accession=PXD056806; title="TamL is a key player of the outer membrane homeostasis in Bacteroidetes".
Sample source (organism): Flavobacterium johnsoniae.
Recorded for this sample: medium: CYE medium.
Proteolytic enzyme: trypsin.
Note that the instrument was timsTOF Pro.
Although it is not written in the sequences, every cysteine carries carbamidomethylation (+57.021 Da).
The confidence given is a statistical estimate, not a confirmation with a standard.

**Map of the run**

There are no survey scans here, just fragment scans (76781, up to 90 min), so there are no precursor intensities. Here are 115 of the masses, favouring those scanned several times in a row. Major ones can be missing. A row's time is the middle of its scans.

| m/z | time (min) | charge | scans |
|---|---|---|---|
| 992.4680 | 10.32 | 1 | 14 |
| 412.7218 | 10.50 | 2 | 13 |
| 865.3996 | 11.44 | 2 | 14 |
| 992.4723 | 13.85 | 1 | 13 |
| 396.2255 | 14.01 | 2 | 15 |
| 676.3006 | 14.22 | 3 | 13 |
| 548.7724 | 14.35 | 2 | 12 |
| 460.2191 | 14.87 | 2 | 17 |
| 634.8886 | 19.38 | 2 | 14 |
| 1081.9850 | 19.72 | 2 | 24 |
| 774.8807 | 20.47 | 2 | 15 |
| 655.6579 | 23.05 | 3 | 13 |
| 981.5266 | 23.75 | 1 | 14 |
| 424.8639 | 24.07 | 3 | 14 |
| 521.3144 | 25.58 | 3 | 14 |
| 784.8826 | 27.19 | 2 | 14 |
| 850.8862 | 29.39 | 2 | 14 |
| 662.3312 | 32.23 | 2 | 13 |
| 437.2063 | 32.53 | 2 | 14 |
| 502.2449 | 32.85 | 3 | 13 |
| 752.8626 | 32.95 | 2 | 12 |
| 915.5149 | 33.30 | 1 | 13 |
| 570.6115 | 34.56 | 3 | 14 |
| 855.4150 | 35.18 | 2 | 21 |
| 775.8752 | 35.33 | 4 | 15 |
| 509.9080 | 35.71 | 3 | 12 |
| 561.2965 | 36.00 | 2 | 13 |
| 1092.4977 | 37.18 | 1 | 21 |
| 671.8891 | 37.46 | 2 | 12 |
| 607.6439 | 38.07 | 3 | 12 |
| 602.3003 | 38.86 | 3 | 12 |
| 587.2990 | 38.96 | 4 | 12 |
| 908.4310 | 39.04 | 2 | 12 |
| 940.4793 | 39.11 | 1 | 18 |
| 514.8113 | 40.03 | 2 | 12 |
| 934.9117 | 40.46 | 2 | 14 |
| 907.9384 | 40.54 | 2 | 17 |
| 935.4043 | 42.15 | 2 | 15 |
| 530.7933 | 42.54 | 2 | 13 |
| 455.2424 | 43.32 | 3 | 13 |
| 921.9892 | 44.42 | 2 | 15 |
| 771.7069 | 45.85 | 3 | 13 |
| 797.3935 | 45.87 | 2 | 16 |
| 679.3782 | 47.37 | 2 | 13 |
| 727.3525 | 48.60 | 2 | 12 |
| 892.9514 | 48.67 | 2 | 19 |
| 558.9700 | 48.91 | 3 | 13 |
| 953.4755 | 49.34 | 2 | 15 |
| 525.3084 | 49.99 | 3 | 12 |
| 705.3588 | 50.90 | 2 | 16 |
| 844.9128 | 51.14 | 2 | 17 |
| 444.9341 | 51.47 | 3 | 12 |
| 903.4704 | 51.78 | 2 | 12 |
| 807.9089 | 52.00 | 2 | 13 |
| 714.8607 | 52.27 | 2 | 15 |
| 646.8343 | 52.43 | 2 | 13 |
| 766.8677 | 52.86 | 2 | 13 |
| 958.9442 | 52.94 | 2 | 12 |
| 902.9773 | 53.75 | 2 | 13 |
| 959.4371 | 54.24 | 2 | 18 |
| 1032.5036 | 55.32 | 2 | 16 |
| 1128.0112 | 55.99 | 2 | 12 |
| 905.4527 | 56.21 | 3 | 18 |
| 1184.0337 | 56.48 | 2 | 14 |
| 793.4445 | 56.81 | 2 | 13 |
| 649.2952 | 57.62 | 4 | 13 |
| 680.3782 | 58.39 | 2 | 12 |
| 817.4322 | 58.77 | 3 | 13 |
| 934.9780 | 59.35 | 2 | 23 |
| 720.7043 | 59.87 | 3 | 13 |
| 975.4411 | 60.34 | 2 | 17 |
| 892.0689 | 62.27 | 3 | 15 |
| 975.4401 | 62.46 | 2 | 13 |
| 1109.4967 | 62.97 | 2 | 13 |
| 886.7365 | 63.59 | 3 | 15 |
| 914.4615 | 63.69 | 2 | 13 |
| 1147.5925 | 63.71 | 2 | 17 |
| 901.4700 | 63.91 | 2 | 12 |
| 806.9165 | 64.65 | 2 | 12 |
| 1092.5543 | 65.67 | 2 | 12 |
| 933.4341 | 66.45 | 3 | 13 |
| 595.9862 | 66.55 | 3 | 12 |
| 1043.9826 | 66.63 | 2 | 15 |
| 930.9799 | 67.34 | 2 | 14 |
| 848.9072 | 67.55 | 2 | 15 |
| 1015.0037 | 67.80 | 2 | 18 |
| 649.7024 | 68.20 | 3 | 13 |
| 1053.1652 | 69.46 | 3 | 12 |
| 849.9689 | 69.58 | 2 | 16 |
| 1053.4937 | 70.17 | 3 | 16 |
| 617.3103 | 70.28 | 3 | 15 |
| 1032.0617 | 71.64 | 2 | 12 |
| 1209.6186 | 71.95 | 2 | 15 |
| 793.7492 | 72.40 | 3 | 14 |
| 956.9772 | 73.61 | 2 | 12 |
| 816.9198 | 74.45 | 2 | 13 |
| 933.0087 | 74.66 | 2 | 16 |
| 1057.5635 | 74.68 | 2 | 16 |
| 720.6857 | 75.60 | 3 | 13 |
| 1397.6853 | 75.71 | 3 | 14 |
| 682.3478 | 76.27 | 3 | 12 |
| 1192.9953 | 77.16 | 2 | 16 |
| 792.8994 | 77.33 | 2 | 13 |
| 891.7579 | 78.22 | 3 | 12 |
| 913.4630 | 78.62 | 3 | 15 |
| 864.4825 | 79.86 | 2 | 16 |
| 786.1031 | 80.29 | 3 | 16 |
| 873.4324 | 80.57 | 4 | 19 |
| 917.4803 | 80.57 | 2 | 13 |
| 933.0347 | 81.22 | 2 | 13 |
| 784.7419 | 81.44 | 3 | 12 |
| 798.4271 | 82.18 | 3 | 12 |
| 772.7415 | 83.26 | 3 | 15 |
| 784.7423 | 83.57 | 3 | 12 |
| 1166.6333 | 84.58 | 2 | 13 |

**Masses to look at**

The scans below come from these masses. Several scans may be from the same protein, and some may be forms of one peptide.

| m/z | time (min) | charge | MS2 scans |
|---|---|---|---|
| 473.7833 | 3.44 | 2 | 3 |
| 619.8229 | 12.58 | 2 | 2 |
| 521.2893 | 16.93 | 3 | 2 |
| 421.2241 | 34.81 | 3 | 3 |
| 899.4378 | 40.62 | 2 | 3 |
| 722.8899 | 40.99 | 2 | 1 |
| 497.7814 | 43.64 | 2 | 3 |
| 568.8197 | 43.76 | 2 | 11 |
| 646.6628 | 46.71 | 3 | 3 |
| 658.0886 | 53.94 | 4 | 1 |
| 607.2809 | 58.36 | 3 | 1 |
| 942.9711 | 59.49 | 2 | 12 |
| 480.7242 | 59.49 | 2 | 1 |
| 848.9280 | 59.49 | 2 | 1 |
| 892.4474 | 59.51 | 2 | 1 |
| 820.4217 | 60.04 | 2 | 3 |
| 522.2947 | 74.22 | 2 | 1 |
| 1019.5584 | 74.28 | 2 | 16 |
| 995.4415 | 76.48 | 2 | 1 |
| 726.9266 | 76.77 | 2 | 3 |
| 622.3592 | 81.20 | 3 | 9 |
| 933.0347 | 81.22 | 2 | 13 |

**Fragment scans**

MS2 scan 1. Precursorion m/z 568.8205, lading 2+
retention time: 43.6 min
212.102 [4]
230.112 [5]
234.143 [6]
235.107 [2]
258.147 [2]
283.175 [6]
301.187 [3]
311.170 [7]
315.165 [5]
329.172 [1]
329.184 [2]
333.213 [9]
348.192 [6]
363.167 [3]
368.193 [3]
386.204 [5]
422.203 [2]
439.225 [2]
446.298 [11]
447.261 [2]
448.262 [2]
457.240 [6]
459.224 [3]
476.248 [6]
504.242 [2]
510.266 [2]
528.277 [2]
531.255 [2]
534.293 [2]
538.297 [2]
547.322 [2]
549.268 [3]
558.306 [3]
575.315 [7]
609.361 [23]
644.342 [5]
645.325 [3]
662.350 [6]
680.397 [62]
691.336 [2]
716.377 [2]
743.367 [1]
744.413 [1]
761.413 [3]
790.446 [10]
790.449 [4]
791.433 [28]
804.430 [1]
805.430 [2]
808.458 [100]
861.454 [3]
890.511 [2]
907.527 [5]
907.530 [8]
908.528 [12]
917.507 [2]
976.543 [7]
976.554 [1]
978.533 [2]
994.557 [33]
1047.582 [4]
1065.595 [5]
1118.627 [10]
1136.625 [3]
Best match: AASVQAYLVSK (almost certain, 99%)
Fragment assignments: b3-18 212.10, b3 230.11, y2 234.14, int AY 235.11, int ASV 258.15, a4 301.19, b4-18 311.17, int SVQ 315.17, b4 329.18, y3 333.21, int AYL 348.19, int QAY 363.17, int ASVQ 386.20, b5-18 439.23, y4 446.30, int AYLV 447.26, b5 457.24, int QAYL 476.25, b6-18 510.27, b6 528.28, y5 609.36, y6 680.40, b7 691.34, y7-18 790.45, y7-17 791.43, b8 804.43, y7 808.46, y8 907.53, y9-18 976.54, y9 994.56, y10-18 1047.58, y10 1065.60, prec 1136.63

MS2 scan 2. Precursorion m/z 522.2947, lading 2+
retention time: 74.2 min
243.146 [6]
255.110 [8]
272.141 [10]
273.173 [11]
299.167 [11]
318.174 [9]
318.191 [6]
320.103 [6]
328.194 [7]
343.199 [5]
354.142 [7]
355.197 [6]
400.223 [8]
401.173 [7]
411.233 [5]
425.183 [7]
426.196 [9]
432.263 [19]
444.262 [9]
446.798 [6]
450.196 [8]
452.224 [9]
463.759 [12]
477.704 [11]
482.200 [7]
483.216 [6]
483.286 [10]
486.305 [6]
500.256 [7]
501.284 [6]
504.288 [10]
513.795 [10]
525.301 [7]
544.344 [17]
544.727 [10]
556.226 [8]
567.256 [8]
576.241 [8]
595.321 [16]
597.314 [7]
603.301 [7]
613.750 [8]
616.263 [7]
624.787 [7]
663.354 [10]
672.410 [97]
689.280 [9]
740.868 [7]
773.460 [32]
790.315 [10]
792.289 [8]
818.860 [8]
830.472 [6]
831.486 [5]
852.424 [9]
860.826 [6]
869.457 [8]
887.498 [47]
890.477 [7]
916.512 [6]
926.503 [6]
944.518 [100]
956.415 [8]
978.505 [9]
Best match: VGGGTGALIGNK (almost certain, 99%)
Fragment assignments: y2-18 243.15, y3 318.17, y7-17^2+ 328.19, int TGAL 343.20, y11-18^2+ 463.76, y5 544.34, b8-18 595.32, y7 672.41, y8 773.46, y9 830.47, y10 887.50, y11-18 926.50, y11 944.52

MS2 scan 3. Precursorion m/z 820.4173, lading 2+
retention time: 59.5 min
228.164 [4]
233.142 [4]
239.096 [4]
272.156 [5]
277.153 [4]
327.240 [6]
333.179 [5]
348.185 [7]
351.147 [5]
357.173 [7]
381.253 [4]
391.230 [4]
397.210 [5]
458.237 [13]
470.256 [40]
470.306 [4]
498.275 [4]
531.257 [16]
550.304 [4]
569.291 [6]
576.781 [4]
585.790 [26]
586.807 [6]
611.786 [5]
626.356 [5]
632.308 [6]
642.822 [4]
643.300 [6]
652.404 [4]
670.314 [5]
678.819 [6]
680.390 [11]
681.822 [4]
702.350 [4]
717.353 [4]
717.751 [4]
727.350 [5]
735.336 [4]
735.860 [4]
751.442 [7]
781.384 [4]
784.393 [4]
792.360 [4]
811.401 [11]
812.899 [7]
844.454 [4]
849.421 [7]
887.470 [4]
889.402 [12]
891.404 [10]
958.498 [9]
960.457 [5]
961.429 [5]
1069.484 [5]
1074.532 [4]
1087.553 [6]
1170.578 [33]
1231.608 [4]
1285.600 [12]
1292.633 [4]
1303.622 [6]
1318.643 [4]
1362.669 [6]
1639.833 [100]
Best match: LGIADPIATNDTPEGR (more likely than not, 80%)
Fragment assignments: int IADP 397.21, y4 458.24, b5 470.26, y11-18^2+ 576.78, y11^2+ 585.79, y12^2+ 643.30, a7 652.40, y13-17^2+ 670.31, y13^2+ 678.82, b7 680.39, b8 751.44, prec-18^2+ 811.40, y8 889.40, y9 960.46, y11 1170.58, y12 1285.60, prec 1639.83

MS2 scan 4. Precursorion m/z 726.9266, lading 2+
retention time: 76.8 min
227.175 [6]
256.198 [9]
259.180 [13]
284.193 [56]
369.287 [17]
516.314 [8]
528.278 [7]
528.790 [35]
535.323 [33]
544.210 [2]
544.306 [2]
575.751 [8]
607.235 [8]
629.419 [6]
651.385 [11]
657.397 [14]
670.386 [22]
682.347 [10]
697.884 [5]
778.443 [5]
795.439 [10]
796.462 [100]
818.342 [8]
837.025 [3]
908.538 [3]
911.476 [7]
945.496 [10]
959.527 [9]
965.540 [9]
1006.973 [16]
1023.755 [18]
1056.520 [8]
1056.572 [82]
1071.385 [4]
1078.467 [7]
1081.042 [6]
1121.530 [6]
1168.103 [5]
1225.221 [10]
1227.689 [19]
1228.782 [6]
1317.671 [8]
Best match: ILGLPYPGGPLIDK (almost certain, 99%)
Fragment assignments: b2 227.18, a3 256.20, b3 284.19, y10^2+ 528.79, int PGGPLI 535.32, b6 657.40, y13^2+ 670.39, y8-18 778.44, y8 796.46, y9 959.53, b10 965.54, y10 1056.57

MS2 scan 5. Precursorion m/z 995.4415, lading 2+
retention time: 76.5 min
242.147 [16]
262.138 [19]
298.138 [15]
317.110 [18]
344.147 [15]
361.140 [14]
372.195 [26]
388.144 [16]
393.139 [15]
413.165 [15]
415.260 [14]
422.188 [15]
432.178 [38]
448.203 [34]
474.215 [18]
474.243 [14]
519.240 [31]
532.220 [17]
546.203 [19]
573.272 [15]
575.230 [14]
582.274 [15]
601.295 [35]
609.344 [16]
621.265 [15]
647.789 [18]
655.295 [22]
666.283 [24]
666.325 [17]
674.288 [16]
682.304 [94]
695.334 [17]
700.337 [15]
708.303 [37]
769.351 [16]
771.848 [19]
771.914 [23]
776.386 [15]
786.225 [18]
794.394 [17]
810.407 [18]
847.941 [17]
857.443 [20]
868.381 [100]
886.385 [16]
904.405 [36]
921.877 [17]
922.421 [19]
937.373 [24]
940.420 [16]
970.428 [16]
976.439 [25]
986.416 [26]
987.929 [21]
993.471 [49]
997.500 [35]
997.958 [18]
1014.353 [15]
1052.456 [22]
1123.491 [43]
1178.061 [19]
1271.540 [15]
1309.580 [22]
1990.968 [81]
Best match: LQETESSFAEWYASDNL (highly likely, 90%)
Fragment assignments: b2 242.15, int SDN 317.11, y3-17 344.15, int ASDN 388.14, y4 448.20, y5 519.24, y6 682.30, y7 868.38, b8-18 904.41, b8 922.42

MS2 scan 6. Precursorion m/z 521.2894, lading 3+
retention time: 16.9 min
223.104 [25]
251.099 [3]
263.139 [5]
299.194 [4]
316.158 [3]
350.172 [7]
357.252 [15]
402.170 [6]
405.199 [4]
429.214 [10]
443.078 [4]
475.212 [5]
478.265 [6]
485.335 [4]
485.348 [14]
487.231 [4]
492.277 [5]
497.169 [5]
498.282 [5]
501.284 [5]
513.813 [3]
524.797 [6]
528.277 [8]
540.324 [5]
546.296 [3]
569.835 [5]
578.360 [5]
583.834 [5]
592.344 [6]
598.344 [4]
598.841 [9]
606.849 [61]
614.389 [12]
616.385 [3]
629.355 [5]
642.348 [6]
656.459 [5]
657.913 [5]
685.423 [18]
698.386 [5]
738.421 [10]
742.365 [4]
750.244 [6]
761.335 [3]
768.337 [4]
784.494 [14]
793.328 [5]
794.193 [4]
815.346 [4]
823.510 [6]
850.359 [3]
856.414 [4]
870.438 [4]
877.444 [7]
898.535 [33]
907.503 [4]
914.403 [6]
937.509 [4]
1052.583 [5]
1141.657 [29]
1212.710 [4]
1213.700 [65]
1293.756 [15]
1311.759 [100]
Best match: SYVADKNVAEKPIK (almost certain, 99%)
Fragment assignments: a2 223.10, b2 251.10, int YV 263.14, b3 350.17, y3 357.25, y4 485.35, y13^3+ 492.28, y9^2+ 513.81, y11-17^2+ 598.34, y11^2+ 606.85, y5 614.39, y6 685.42, b7-17 761.34, y7 784.49, b8 877.44, y8 898.54, y10 1141.66, y11 1212.71, y12-18 1293.76, y12 1311.76

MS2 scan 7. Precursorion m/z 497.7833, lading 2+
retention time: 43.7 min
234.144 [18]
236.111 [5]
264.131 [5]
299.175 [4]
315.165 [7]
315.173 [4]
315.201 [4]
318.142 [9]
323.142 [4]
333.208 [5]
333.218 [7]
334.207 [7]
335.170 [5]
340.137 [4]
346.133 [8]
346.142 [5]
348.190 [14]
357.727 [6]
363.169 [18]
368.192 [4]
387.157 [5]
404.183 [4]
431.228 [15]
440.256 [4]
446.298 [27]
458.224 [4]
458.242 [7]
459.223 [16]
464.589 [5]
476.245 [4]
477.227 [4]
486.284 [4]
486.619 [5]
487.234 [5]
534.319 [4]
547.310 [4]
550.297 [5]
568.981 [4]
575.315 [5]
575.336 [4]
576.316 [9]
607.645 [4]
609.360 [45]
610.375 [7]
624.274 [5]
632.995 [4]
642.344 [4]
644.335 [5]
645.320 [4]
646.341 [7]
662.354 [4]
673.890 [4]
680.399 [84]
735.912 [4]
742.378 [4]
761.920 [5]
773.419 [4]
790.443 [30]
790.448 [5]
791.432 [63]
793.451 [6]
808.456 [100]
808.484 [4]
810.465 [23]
Compared with scan 1, the neutral mass is about 142.07 Da lighter. Shared peaks include that scan's y2, y3, y4, y5, y6 and y7. Moved by the same mass: scan 1's b5 to 315.17 (b3 here), b8 to 662.35 (b6 here).
Best match: SVQAYLVSK (almost certain, 99%)
Fragment assignments: y2 234.14, b3 315.17, y3-18 315.20, y3 333.22, int AYL 348.19, int QAY 363.17, b4-18 368.19, y4 446.30, y5 609.36, b6-18 644.34, b6-17 645.32, b6 662.35, y6 680.40, y7-18 790.45, y7-17 791.43, y7 808.46

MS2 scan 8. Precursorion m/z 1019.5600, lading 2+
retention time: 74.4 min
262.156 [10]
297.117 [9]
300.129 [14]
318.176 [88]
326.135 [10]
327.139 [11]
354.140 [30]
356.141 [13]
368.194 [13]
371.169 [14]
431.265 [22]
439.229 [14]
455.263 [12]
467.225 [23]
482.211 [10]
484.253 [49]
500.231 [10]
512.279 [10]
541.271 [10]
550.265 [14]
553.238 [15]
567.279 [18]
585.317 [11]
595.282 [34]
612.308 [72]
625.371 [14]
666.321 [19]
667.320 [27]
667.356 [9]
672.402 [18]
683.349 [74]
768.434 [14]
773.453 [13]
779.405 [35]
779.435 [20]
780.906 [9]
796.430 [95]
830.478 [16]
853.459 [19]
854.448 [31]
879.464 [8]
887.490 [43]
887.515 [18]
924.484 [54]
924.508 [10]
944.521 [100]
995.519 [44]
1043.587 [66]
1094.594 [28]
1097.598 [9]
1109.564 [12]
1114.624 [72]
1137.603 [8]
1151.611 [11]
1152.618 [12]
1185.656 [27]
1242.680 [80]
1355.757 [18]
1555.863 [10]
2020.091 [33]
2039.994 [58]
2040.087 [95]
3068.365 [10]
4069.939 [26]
Against scan 2, this peptide measures about 994.53 Da heavier. Shared peaks include that scan's y3, y7, y8, y9, y10 and y11.
Best match: GGNAALGAAIGAAVGGGTGALIGNK (almost certain, 99%)
Fragment assignments: b4 300.13, y3 318.18, b5-17 354.14, b5 371.17, y4 431.27, b6-17 467.23, b6 484.25, b7 541.27, b8-17 595.28, b8 612.31, b9-17 666.32, y7 672.40, b9 683.35, a10 768.43, y8 773.45, b10-17 779.41, b10 796.43, y9 830.48, b11 853.46, y10 887.49, b12 924.48, y11 944.52, b13 995.52, y12 1043.59, b14 1094.59, y13-17 1097.60, y13 1114.62, b15 1151.61, b15 13C 1152.62, y14 1185.66, y15 1242.68, y16 1355.76

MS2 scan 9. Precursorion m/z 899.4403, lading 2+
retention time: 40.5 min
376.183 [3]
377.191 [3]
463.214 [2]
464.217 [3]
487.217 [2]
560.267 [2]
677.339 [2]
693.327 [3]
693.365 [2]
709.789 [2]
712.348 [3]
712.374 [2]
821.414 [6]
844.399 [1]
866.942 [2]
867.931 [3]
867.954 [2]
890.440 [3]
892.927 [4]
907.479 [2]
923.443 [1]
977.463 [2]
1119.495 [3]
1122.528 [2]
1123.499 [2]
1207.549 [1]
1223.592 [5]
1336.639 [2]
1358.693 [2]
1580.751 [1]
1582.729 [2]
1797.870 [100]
Best match: VEFSITANDKM[Oxidation]VNDAK (highly likely, 90%)
Fragment assignments: b3 376.18, b4 463.21, b6 677.34, y6 693.33, y7 821.41, b8-18 844.40, prec-18^2+ 890.44, b9 977.46, b14 1580.75, prec 1797.87

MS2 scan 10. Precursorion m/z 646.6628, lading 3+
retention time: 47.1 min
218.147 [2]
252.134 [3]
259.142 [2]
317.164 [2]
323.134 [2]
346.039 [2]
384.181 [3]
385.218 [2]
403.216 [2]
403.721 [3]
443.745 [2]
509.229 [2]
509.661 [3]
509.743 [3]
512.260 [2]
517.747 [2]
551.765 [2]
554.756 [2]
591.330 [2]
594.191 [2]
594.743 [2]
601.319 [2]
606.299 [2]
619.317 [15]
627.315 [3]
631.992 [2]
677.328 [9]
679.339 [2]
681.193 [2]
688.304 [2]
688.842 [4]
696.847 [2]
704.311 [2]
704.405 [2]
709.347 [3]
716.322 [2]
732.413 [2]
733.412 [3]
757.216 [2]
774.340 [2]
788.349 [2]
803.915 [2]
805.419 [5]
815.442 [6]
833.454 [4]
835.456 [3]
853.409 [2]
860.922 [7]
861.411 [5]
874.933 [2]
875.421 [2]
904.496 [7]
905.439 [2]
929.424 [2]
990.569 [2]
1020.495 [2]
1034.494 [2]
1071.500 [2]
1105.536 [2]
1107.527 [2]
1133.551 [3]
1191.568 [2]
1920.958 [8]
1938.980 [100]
Best match: RVEFSITANDKMVNDAK (almost certain, 99%)
Fragment assignments: y2 218.15, b3 385.22, y7^2+ 403.22, b8-18^2+ 443.75, y9-17^2+ 509.23, y9^2+ 517.75, b5-18 601.32, b5 619.32, y6 677.33, b12^2+ 696.85, a6 704.41, b6 732.41, y7 805.42, b7-18 815.44, b7 833.45, b15^2+ 860.92, b8 904.50, y9 1034.49, y10 1105.54, b10 1133.55

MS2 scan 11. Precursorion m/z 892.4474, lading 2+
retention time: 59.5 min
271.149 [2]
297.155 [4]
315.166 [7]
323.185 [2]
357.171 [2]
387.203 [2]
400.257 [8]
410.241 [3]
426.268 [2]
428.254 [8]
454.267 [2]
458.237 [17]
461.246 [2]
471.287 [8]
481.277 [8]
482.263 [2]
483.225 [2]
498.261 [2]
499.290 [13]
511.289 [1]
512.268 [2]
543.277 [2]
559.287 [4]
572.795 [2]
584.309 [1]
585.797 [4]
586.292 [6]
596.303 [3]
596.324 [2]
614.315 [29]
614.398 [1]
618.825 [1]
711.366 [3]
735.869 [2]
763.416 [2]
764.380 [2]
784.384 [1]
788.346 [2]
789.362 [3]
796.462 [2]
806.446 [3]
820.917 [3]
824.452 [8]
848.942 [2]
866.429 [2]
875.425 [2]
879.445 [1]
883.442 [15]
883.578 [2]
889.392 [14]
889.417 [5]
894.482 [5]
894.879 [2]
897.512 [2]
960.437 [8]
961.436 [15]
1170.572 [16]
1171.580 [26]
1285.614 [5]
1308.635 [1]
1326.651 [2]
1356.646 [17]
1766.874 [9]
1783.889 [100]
Best match: SGLGIADPIATNDTPEGR (almost certain, 99%)
Fragment assignments: b4-18 297.16, b4 315.17, a5 400.26, b5-18 410.24, b5 428.25, y4 458.24, b6-18 481.28, b6 499.29, y5 559.29, y11^2+ 585.80, b7-18 596.30, b7 614.32, b8 711.37, y7 788.35, a9 796.46, b9-18 806.45, b9 824.45, y17^2+ 848.94, prec-18^2+ 883.44, y8 889.39, y9 960.44, y11 1170.57, y12 1285.61, b14-18 1308.64, b14 1326.65, y13 1356.65, prec 1783.89

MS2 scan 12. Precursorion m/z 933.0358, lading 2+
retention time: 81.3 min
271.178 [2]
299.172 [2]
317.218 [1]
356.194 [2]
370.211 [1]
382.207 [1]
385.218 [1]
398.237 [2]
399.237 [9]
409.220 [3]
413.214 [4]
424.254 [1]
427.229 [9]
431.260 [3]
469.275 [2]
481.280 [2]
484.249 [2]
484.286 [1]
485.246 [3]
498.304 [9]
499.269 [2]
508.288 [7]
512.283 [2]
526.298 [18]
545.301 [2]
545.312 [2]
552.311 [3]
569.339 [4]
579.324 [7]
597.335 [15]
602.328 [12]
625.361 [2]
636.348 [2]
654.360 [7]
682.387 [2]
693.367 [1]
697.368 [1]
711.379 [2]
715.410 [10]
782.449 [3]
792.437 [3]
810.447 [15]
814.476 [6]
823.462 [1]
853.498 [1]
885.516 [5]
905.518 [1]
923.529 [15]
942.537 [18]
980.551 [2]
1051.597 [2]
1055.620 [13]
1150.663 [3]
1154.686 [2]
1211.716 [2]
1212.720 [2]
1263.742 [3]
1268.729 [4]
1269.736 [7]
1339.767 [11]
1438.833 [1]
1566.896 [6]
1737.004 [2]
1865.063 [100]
Best match: GAGIGAVAGGVIGAVLGNNLGK (almost certain, 99%)
Fragment assignments: a4 271.18, b4 299.17, y3 317.22, b5 356.19, a6 399.24, b6-18 409.22, b6 427.23, y4 431.26, a7 498.30, b7-18 508.29, b7 526.30, y5 545.30, y12-17^2+ 569.34, b8-18 579.32, b8 597.34, y6 602.33, b9-18 636.35, b9 654.36, b10-18 693.37, b10 711.38, y7 715.41, a11 782.45, b11-18 792.44, b11 810.45, y8 814.48, y9 885.52, b12-18 905.52, b12 923.53, y10 942.54, b13 980.55, b14 1051.60, y11 1055.62, b15 1150.66, y12 1154.69, y13 1211.72, y13 13C 1212.72, b16 1263.74, y14 1268.73, y15 1339.77, y16 1438.83, y18 1566.90, y20 1737.00, prec 1865.06

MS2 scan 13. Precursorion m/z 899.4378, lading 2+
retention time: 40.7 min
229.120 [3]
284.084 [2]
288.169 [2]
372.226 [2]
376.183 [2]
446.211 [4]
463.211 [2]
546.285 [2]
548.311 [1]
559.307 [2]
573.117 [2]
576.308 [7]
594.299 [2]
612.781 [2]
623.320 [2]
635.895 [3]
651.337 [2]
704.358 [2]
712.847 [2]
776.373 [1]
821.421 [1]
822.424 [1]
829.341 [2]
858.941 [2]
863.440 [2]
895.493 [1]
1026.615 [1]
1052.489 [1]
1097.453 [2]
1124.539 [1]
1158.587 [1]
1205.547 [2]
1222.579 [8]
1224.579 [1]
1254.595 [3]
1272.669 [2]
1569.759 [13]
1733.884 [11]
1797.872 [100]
Same precursor as scan 9 and at about the same time. Shared peaks include scan 9's b3, b4 and y7.
Best match: VEFSITANDKM[Oxidation]VNDAK (highly likely, 90%)
Fragment assignments: b2 229.12, b3 376.18, b4 463.21, y5 546.29, a5 548.31, b5 576.31, y14-18^2+ 776.37, y7 821.42, y11-17 1205.55, y11 1222.58, y14 1569.76, prec 1797.87

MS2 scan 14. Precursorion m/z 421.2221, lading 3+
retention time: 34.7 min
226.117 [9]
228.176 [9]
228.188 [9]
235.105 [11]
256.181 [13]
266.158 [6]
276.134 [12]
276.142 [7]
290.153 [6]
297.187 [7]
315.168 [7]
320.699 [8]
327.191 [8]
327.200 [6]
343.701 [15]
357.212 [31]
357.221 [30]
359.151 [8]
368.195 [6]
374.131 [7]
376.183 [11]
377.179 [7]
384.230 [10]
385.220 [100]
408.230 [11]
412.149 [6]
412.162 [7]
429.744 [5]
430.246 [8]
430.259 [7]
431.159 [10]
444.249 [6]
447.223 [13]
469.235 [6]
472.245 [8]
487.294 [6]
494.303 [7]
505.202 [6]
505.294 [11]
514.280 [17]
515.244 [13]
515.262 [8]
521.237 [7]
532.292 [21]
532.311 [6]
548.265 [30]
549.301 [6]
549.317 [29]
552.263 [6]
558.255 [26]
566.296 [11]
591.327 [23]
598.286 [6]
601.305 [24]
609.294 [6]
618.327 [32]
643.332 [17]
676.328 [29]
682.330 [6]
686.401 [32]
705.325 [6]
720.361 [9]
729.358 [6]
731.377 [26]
Best match: RVEFS[Dehydrated]ITANDK (highly likely, 85%)
Fragment assignments: b2 256.18, a3 357.22, y3-17 359.15, b3-17 368.20, y3 376.18, b3 385.22, b7^2+ 408.23, y4 447.22, b4-18 514.28, b4-17 515.26, b4 532.29, y5 548.27, b5 601.31, y6-18 643.33

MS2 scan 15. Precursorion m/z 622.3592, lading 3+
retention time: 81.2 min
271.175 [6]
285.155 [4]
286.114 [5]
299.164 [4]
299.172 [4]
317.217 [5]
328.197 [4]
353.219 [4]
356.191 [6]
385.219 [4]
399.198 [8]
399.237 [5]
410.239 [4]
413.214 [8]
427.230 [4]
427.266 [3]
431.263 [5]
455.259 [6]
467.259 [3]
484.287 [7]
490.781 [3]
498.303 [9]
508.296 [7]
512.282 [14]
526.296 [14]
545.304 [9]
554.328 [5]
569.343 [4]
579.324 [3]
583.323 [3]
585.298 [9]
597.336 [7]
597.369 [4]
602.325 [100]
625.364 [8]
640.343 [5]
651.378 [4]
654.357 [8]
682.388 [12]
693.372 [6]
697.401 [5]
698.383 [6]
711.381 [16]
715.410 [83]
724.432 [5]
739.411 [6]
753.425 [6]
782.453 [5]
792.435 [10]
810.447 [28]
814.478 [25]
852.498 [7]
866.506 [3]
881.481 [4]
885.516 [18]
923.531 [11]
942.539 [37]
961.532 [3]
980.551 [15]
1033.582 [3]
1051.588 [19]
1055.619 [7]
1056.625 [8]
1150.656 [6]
The same neutral mass as scan 12, in a different charge state and at about the same time. Shared peaks include that scan's y4, y5, y6, y7, y8, y9, y10 and y11.
Best match: GAGIGAVAGGVIGAVLGNNLGK (almost certain, 99%)
Fragment assignments: a4 271.18, int LGN 285.16, int GNN 286.11, b4 299.17, y3 317.22, a5 328.20, b5 356.19, int LGNN 399.20, a6 399.24, b6 427.23, y4 431.26, a7 498.30, b7 526.30, y5 545.30, a8 569.34, b8-18 579.32, y6-17 585.30, b8 597.34, y6 602.33, b9 654.36, b10-18 693.37, y7-17 698.38, b10 711.38, y7 715.41, a11 782.45, b11-18 792.44, b11 810.45, y8 814.48, y9 885.52, b12 923.53, y10 942.54, b13 980.55, b14-18 1033.58, b14 1051.59, y11 1055.62, y11 13C 1056.63, b15 1150.66

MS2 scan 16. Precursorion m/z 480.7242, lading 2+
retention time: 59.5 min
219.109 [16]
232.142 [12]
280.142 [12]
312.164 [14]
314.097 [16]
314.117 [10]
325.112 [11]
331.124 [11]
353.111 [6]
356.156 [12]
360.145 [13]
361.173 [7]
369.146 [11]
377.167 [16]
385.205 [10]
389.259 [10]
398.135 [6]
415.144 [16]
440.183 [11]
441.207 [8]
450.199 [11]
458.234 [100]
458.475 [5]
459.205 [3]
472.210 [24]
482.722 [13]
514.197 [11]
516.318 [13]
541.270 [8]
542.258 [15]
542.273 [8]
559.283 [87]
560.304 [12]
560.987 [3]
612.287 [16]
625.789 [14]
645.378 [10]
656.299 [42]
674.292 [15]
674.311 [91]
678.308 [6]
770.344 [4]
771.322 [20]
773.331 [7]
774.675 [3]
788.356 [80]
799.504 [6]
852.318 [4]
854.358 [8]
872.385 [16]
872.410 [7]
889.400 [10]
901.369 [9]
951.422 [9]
Relative to scan 11, this peptide measures about 823.45 Da lighter. The peaks in common include scan 11's y4, y5, y7 and y8.
Best match: ATNDTPEGR (almost certain, 99%)
Fragment assignments: y2 232.14, y5^2+ 280.14, int TND 331.12, y4-17 441.21, y4 458.23, prec-17^2+ 472.21, y5-18 541.27, y5-17 542.26, y5 559.28, y6-18 656.30, y6 674.31, y7-18 770.34, y7-17 771.32, y7 788.36, y8-17 872.39, y8 889.40

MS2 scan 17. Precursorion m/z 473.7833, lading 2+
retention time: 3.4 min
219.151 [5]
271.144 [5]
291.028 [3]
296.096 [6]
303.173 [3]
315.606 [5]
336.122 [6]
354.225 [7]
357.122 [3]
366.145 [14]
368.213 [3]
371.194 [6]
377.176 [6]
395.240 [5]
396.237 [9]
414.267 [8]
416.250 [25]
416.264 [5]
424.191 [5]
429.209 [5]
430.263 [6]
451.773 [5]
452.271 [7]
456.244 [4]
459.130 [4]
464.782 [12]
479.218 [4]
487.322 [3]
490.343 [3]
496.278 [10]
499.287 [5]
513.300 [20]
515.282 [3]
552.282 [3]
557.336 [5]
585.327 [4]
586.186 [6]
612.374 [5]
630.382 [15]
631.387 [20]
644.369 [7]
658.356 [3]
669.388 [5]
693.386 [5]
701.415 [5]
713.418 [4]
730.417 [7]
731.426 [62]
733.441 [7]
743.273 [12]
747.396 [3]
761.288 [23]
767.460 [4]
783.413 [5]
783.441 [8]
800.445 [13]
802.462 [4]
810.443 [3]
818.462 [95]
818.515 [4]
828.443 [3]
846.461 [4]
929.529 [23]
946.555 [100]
Best match: KSTLTPTAK (almost certain, 99%)
Fragment assignments: int TPTA 371.19, y4 416.25, b4 430.26, prec-18^2+ 464.78, y5-18 499.29, b5-18 513.30, y6-18 612.37, y6 630.38, y7-18 713.42, y7 731.43, b8-17 783.41, b8 800.45, y8 818.46, prec 946.56

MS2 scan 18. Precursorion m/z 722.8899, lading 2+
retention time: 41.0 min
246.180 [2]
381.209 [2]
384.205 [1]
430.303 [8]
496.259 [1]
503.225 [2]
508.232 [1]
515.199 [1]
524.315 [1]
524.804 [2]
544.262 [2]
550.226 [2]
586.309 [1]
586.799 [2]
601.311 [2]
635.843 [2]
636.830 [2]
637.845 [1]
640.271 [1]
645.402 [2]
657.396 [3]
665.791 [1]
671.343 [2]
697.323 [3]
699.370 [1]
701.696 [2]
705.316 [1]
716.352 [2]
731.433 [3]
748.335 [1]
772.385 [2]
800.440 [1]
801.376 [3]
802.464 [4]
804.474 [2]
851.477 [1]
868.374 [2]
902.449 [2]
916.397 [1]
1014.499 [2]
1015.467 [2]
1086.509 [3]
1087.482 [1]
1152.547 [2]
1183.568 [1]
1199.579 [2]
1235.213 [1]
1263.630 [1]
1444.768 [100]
Best match: GINDDKASVDALVK (almost certain, 99%)
Fragment assignments: y2 246.18, y4 430.30, b10^2+ 508.23, y12^2+ 637.85, b7-17 697.32, y7 731.43, b8 801.38, y8 802.46, b10 1015.47, b11 1086.51, b12 1199.58, prec 1444.77

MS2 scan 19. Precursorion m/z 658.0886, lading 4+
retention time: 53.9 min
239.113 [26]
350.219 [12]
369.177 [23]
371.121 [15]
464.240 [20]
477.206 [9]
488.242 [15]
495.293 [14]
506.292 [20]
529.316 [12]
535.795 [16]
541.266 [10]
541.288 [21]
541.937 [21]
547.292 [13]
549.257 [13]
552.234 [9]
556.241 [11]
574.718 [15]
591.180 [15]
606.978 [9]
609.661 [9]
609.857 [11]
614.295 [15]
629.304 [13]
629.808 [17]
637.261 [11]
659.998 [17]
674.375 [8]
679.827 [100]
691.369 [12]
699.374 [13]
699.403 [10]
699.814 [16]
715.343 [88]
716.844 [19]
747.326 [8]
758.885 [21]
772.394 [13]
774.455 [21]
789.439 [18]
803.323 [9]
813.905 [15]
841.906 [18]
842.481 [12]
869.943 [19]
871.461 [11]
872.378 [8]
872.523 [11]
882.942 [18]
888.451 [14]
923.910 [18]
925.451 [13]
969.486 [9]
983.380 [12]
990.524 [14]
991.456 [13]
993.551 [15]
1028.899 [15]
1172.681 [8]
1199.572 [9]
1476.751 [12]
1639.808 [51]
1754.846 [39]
Best match: FKTSGLGIADPIATNDTPEGRAQNR (highly likely, 90%)
Fragment assignments: y8^2+ 464.24, y11^2+ 629.30, y11^2+ 13C 629.81, y12^2+ 679.83, b7 691.37, y13^2+ 715.34, b10 990.52, y15 1639.81, y16 1754.85

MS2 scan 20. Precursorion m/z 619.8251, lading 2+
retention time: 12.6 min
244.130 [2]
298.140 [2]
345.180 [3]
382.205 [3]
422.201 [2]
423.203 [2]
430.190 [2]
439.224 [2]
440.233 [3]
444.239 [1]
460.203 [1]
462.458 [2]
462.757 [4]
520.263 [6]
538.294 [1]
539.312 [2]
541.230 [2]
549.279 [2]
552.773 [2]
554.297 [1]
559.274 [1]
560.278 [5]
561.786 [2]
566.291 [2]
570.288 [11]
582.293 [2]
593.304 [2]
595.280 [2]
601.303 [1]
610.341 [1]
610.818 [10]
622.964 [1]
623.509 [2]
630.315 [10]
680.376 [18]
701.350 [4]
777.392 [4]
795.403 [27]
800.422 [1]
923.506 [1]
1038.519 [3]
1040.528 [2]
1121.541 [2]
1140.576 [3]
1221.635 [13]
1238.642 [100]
Best match: VTDKDAAVYTR (almost certain, 99%)
Fragment assignments: b3-18 298.14, int TDK 345.18, y3-17 422.20, y3 439.22, b4 444.24, int TDKD 460.20, y4 538.29, b5 559.27, y10-17^2+ 561.79, y10^2+ 570.29, prec-18^2+ 610.82, b6 630.32, y6 680.38, b7 701.35, y7-18 777.39, y7 795.40, b8 800.42, y8 923.51, y9 1038.52, y10-18 1121.54, prec 1238.64

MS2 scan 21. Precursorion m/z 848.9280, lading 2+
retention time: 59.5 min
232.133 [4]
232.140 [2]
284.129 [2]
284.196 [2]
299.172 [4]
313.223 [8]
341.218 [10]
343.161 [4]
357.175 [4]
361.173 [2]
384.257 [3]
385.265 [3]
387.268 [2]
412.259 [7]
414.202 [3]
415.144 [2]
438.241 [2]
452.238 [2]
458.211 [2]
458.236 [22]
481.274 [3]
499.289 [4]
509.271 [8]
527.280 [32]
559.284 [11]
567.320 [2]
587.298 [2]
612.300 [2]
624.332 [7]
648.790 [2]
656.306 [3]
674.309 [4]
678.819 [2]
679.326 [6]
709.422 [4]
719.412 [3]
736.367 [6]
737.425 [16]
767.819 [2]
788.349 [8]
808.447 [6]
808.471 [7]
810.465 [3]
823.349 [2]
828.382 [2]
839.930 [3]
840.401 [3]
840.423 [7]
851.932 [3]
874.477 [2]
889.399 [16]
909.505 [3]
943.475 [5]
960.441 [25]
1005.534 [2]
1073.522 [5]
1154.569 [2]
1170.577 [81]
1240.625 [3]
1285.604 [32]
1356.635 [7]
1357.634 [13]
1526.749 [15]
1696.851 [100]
Relative to scan 11, the neutral mass is about 87.04 Da lighter. Recurring here: that scan's y4, y5, y7, y8, y9, y11, y12 and y13. Shifted by that mass: scan 11's b5 to 341.22 (b4 here), b6 to 412.26 (b5 here), b7 to 527.28 (b6 here), b8 to 624.33 (b7 here), b9 to 737.43 (b8 here).
Best match: GLGIADPIATNDTPEGR (almost certain, 99%)
Fragment assignments: y2 232.14, int LGI 284.20, a4 313.22, b4 341.22, int GIAD 357.18, a5 384.26, b5 412.26, y4 458.24, a6 499.29, b6-18 509.27, b6 527.28, y5 559.28, int PIATND 612.30, b7 624.33, y6-18 656.31, y6 674.31, y13^2+ 678.82, a8 709.42, b8-18 719.41, b8 737.43, y7 788.35, b9 808.45, prec-18^2+ 839.93, prec-17^2+ 840.42, y8 889.40, b10 909.51, y9 960.44, b11-18 1005.53, y10 1073.52, y11 1170.58, y12 1285.60, y13 1356.64, y15 1526.75, prec 1696.85

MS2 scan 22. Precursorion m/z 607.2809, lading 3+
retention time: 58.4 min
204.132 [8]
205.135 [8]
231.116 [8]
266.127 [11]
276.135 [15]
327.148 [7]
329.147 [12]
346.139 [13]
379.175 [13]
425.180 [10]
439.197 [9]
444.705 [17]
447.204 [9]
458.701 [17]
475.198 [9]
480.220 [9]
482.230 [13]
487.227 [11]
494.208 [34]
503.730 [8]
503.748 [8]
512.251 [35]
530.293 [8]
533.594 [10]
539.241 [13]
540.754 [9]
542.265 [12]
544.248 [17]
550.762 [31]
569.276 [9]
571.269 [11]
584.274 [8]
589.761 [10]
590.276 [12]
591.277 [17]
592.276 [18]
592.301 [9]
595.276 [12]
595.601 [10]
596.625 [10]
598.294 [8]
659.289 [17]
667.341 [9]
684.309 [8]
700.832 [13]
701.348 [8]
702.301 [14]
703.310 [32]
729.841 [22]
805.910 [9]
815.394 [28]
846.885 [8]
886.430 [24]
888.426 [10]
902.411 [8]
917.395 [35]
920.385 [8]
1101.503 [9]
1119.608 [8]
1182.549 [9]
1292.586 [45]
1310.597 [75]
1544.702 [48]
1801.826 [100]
Best match: QFSFETGHALYGYDGK (almost certain, 99%)
Fragment assignments: y2 204.13, b2 276.14, b3-17 346.14, int ETGH 425.18, b8-18^2+ 458.70, y4 482.23, y9-17^2+ 503.73, y9^2+ 512.25, y5 539.24, y10^2+ 540.75, b10-18^2+ 550.76, y11^2+ 591.28, y6-18 684.31, y6 702.30, y7 815.39, y8 886.43, b8-17 917.40, b10-17 1101.50, y12-18 1292.59, y12 1310.60, y14 1544.70

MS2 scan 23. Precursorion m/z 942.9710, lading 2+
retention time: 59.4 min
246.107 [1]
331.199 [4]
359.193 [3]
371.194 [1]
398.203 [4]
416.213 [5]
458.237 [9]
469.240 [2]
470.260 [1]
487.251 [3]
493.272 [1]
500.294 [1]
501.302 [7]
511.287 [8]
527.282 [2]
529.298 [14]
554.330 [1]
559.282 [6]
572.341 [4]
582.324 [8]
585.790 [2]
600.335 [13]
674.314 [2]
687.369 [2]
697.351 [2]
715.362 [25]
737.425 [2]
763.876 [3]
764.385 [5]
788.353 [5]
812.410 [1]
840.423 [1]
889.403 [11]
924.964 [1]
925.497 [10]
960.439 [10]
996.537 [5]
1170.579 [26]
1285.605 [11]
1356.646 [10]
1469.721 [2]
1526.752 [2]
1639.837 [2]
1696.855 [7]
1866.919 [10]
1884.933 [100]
Compared with scan 11, the neutral mass is about 101.05 Da heavier. Recurring here: that scan's y5, y7, y8, y9, y11, y11^2+, y12 and y13. Moved by the same mass: that scan's b4 to 416.21 (b5 here), b5 to 529.30 (b6 here), b6 to 600.34 (b7 here), b7 to 715.36 (b8 here), b8 to 812.41 (b9 here).
Best match: TSGLGIADPIATNDTPEGR (almost certain, 99%)
Fragment assignments: b3 246.11, a4 331.20, b4 359.19, b5-18 398.20, b5 416.21, y4 458.24, a6 501.30, b6-18 511.29, b6 529.30, y5 559.28, a7 572.34, b7-18 582.32, y11^2+ 585.79, b7 600.34, y6 674.31, a8 687.37, b8-18 697.35, b8 715.36, y15^2+ 763.88, y7 788.35, b9 812.41, y17-17^2+ 840.42, y8 889.40, b10 925.50, y9 960.44, b11 996.54, y11 1170.58, y12 1285.61, y13 1356.65, y14 1469.72, y15 1526.75, y16 1639.84, y17 1696.86, prec 1884.93

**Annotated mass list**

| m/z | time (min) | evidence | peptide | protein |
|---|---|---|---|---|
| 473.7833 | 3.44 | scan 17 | KSTLTPTAK | OmpA/MotB domain protein (A5FNC8) |
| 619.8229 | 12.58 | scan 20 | VTDKDAAVYTR | Cystathionine beta-synthase (A0A1M5U9R4) |
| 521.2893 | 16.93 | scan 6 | SYVADKNVAEKPIK | Cystathionine beta-synthase (A0A1M5U9R4) |
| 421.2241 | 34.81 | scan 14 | RVEFS[Dehydrated]ITANDK | OmpA/MotB domain protein (A5FNC8) |
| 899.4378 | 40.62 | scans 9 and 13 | VEFSITANDKM[Oxidation]VNDAK | OmpA/MotB domain protein (A5FNC8) |
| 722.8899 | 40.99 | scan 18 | GINDDKASVDALVK | rlmN |
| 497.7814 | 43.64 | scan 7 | SVQAYLVSK | OmpA/MotB domain protein (A5FNC8) |
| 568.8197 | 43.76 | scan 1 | AASVQAYLVSK | OmpA/MotB domain protein (A5FNC8) |
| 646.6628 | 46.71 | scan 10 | RVEFSITANDKMVNDAK | OmpA/MotB domain protein (A5FNC8) |
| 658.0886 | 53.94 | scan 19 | FKTSGLGIADPIATNDTPEGRAQNR | OmpA/MotB domain protein (A5FNC8) |
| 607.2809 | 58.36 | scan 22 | QFSFETGHALYGYDGK | 6-carboxy-5,6,7,8-tetrahydropterin synthase (A0A1M5TFQ4) |
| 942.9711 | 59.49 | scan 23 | TSGLGIADPIATNDTPEGR | OmpA/MotB domain protein (A5FNC8) |
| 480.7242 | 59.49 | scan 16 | ATNDTPEGR | OmpA/MotB domain protein (A5FNC8) |
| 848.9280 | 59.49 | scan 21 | GLGIADPIATNDTPEGR | OmpA/MotB domain protein (A5FNC8) |
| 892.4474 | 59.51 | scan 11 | SGLGIADPIATNDTPEGR | OmpA/MotB domain protein (A5FNC8) |
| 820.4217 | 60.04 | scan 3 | LGIADPIATNDTPEGR (uncertain) | OmpA/MotB domain protein (A5FNC8), if the peptide is right |
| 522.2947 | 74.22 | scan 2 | VGGGTGALIGNK | OmpA/MotB domain protein (A5FNC8) |
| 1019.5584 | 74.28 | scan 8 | GGNAALGAAIGAAVGGGTGALIGNK | OmpA/MotB domain protein (A5FNC8) |
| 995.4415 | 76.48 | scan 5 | LQETESSFAEWYASDNL | 6-carboxy-5,6,7,8-tetrahydropterin synthase (A0A1M5TFQ4) |
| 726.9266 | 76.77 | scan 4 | ILGLPYPGGPLIDK | tsaD |
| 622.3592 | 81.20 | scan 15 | GAGIGAVAGGVIGAVLGNNLGK | OmpA/MotB domain protein (A5FNC8) |
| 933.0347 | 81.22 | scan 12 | GAGIGAVAGGVIGAVLGNNLGK | OmpA/MotB domain protein (A5FNC8) |

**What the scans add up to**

- Scans 1, 2, 7, 8, 9, 10, 11, 12, 13, 14, 15, 16, 17, 19, 21 and 23: 14 peptides of OmpA/MotB domain protein (Fjoh_0258, A5FNC8). These scans cover residues 34-80, 119-127, 168-178 and 185-226 of its 231 residues. Scan 3 may belong here too.
- Scans 5 and 22: 2 peptides of 6-carboxy-5,6,7,8-tetrahydropterin synthase (SAMN05444388_111117, A0A1M5TFQ4). These scans cover residues 9-24 and 134-150 of its 150 residues.
- Scans 6 and 20: 2 peptides of Cystathionine beta-synthase (SAMN05444388_11363, A0A1M5U9R4). These scans cover residues 254-264 and 388-401 of its 453 residues.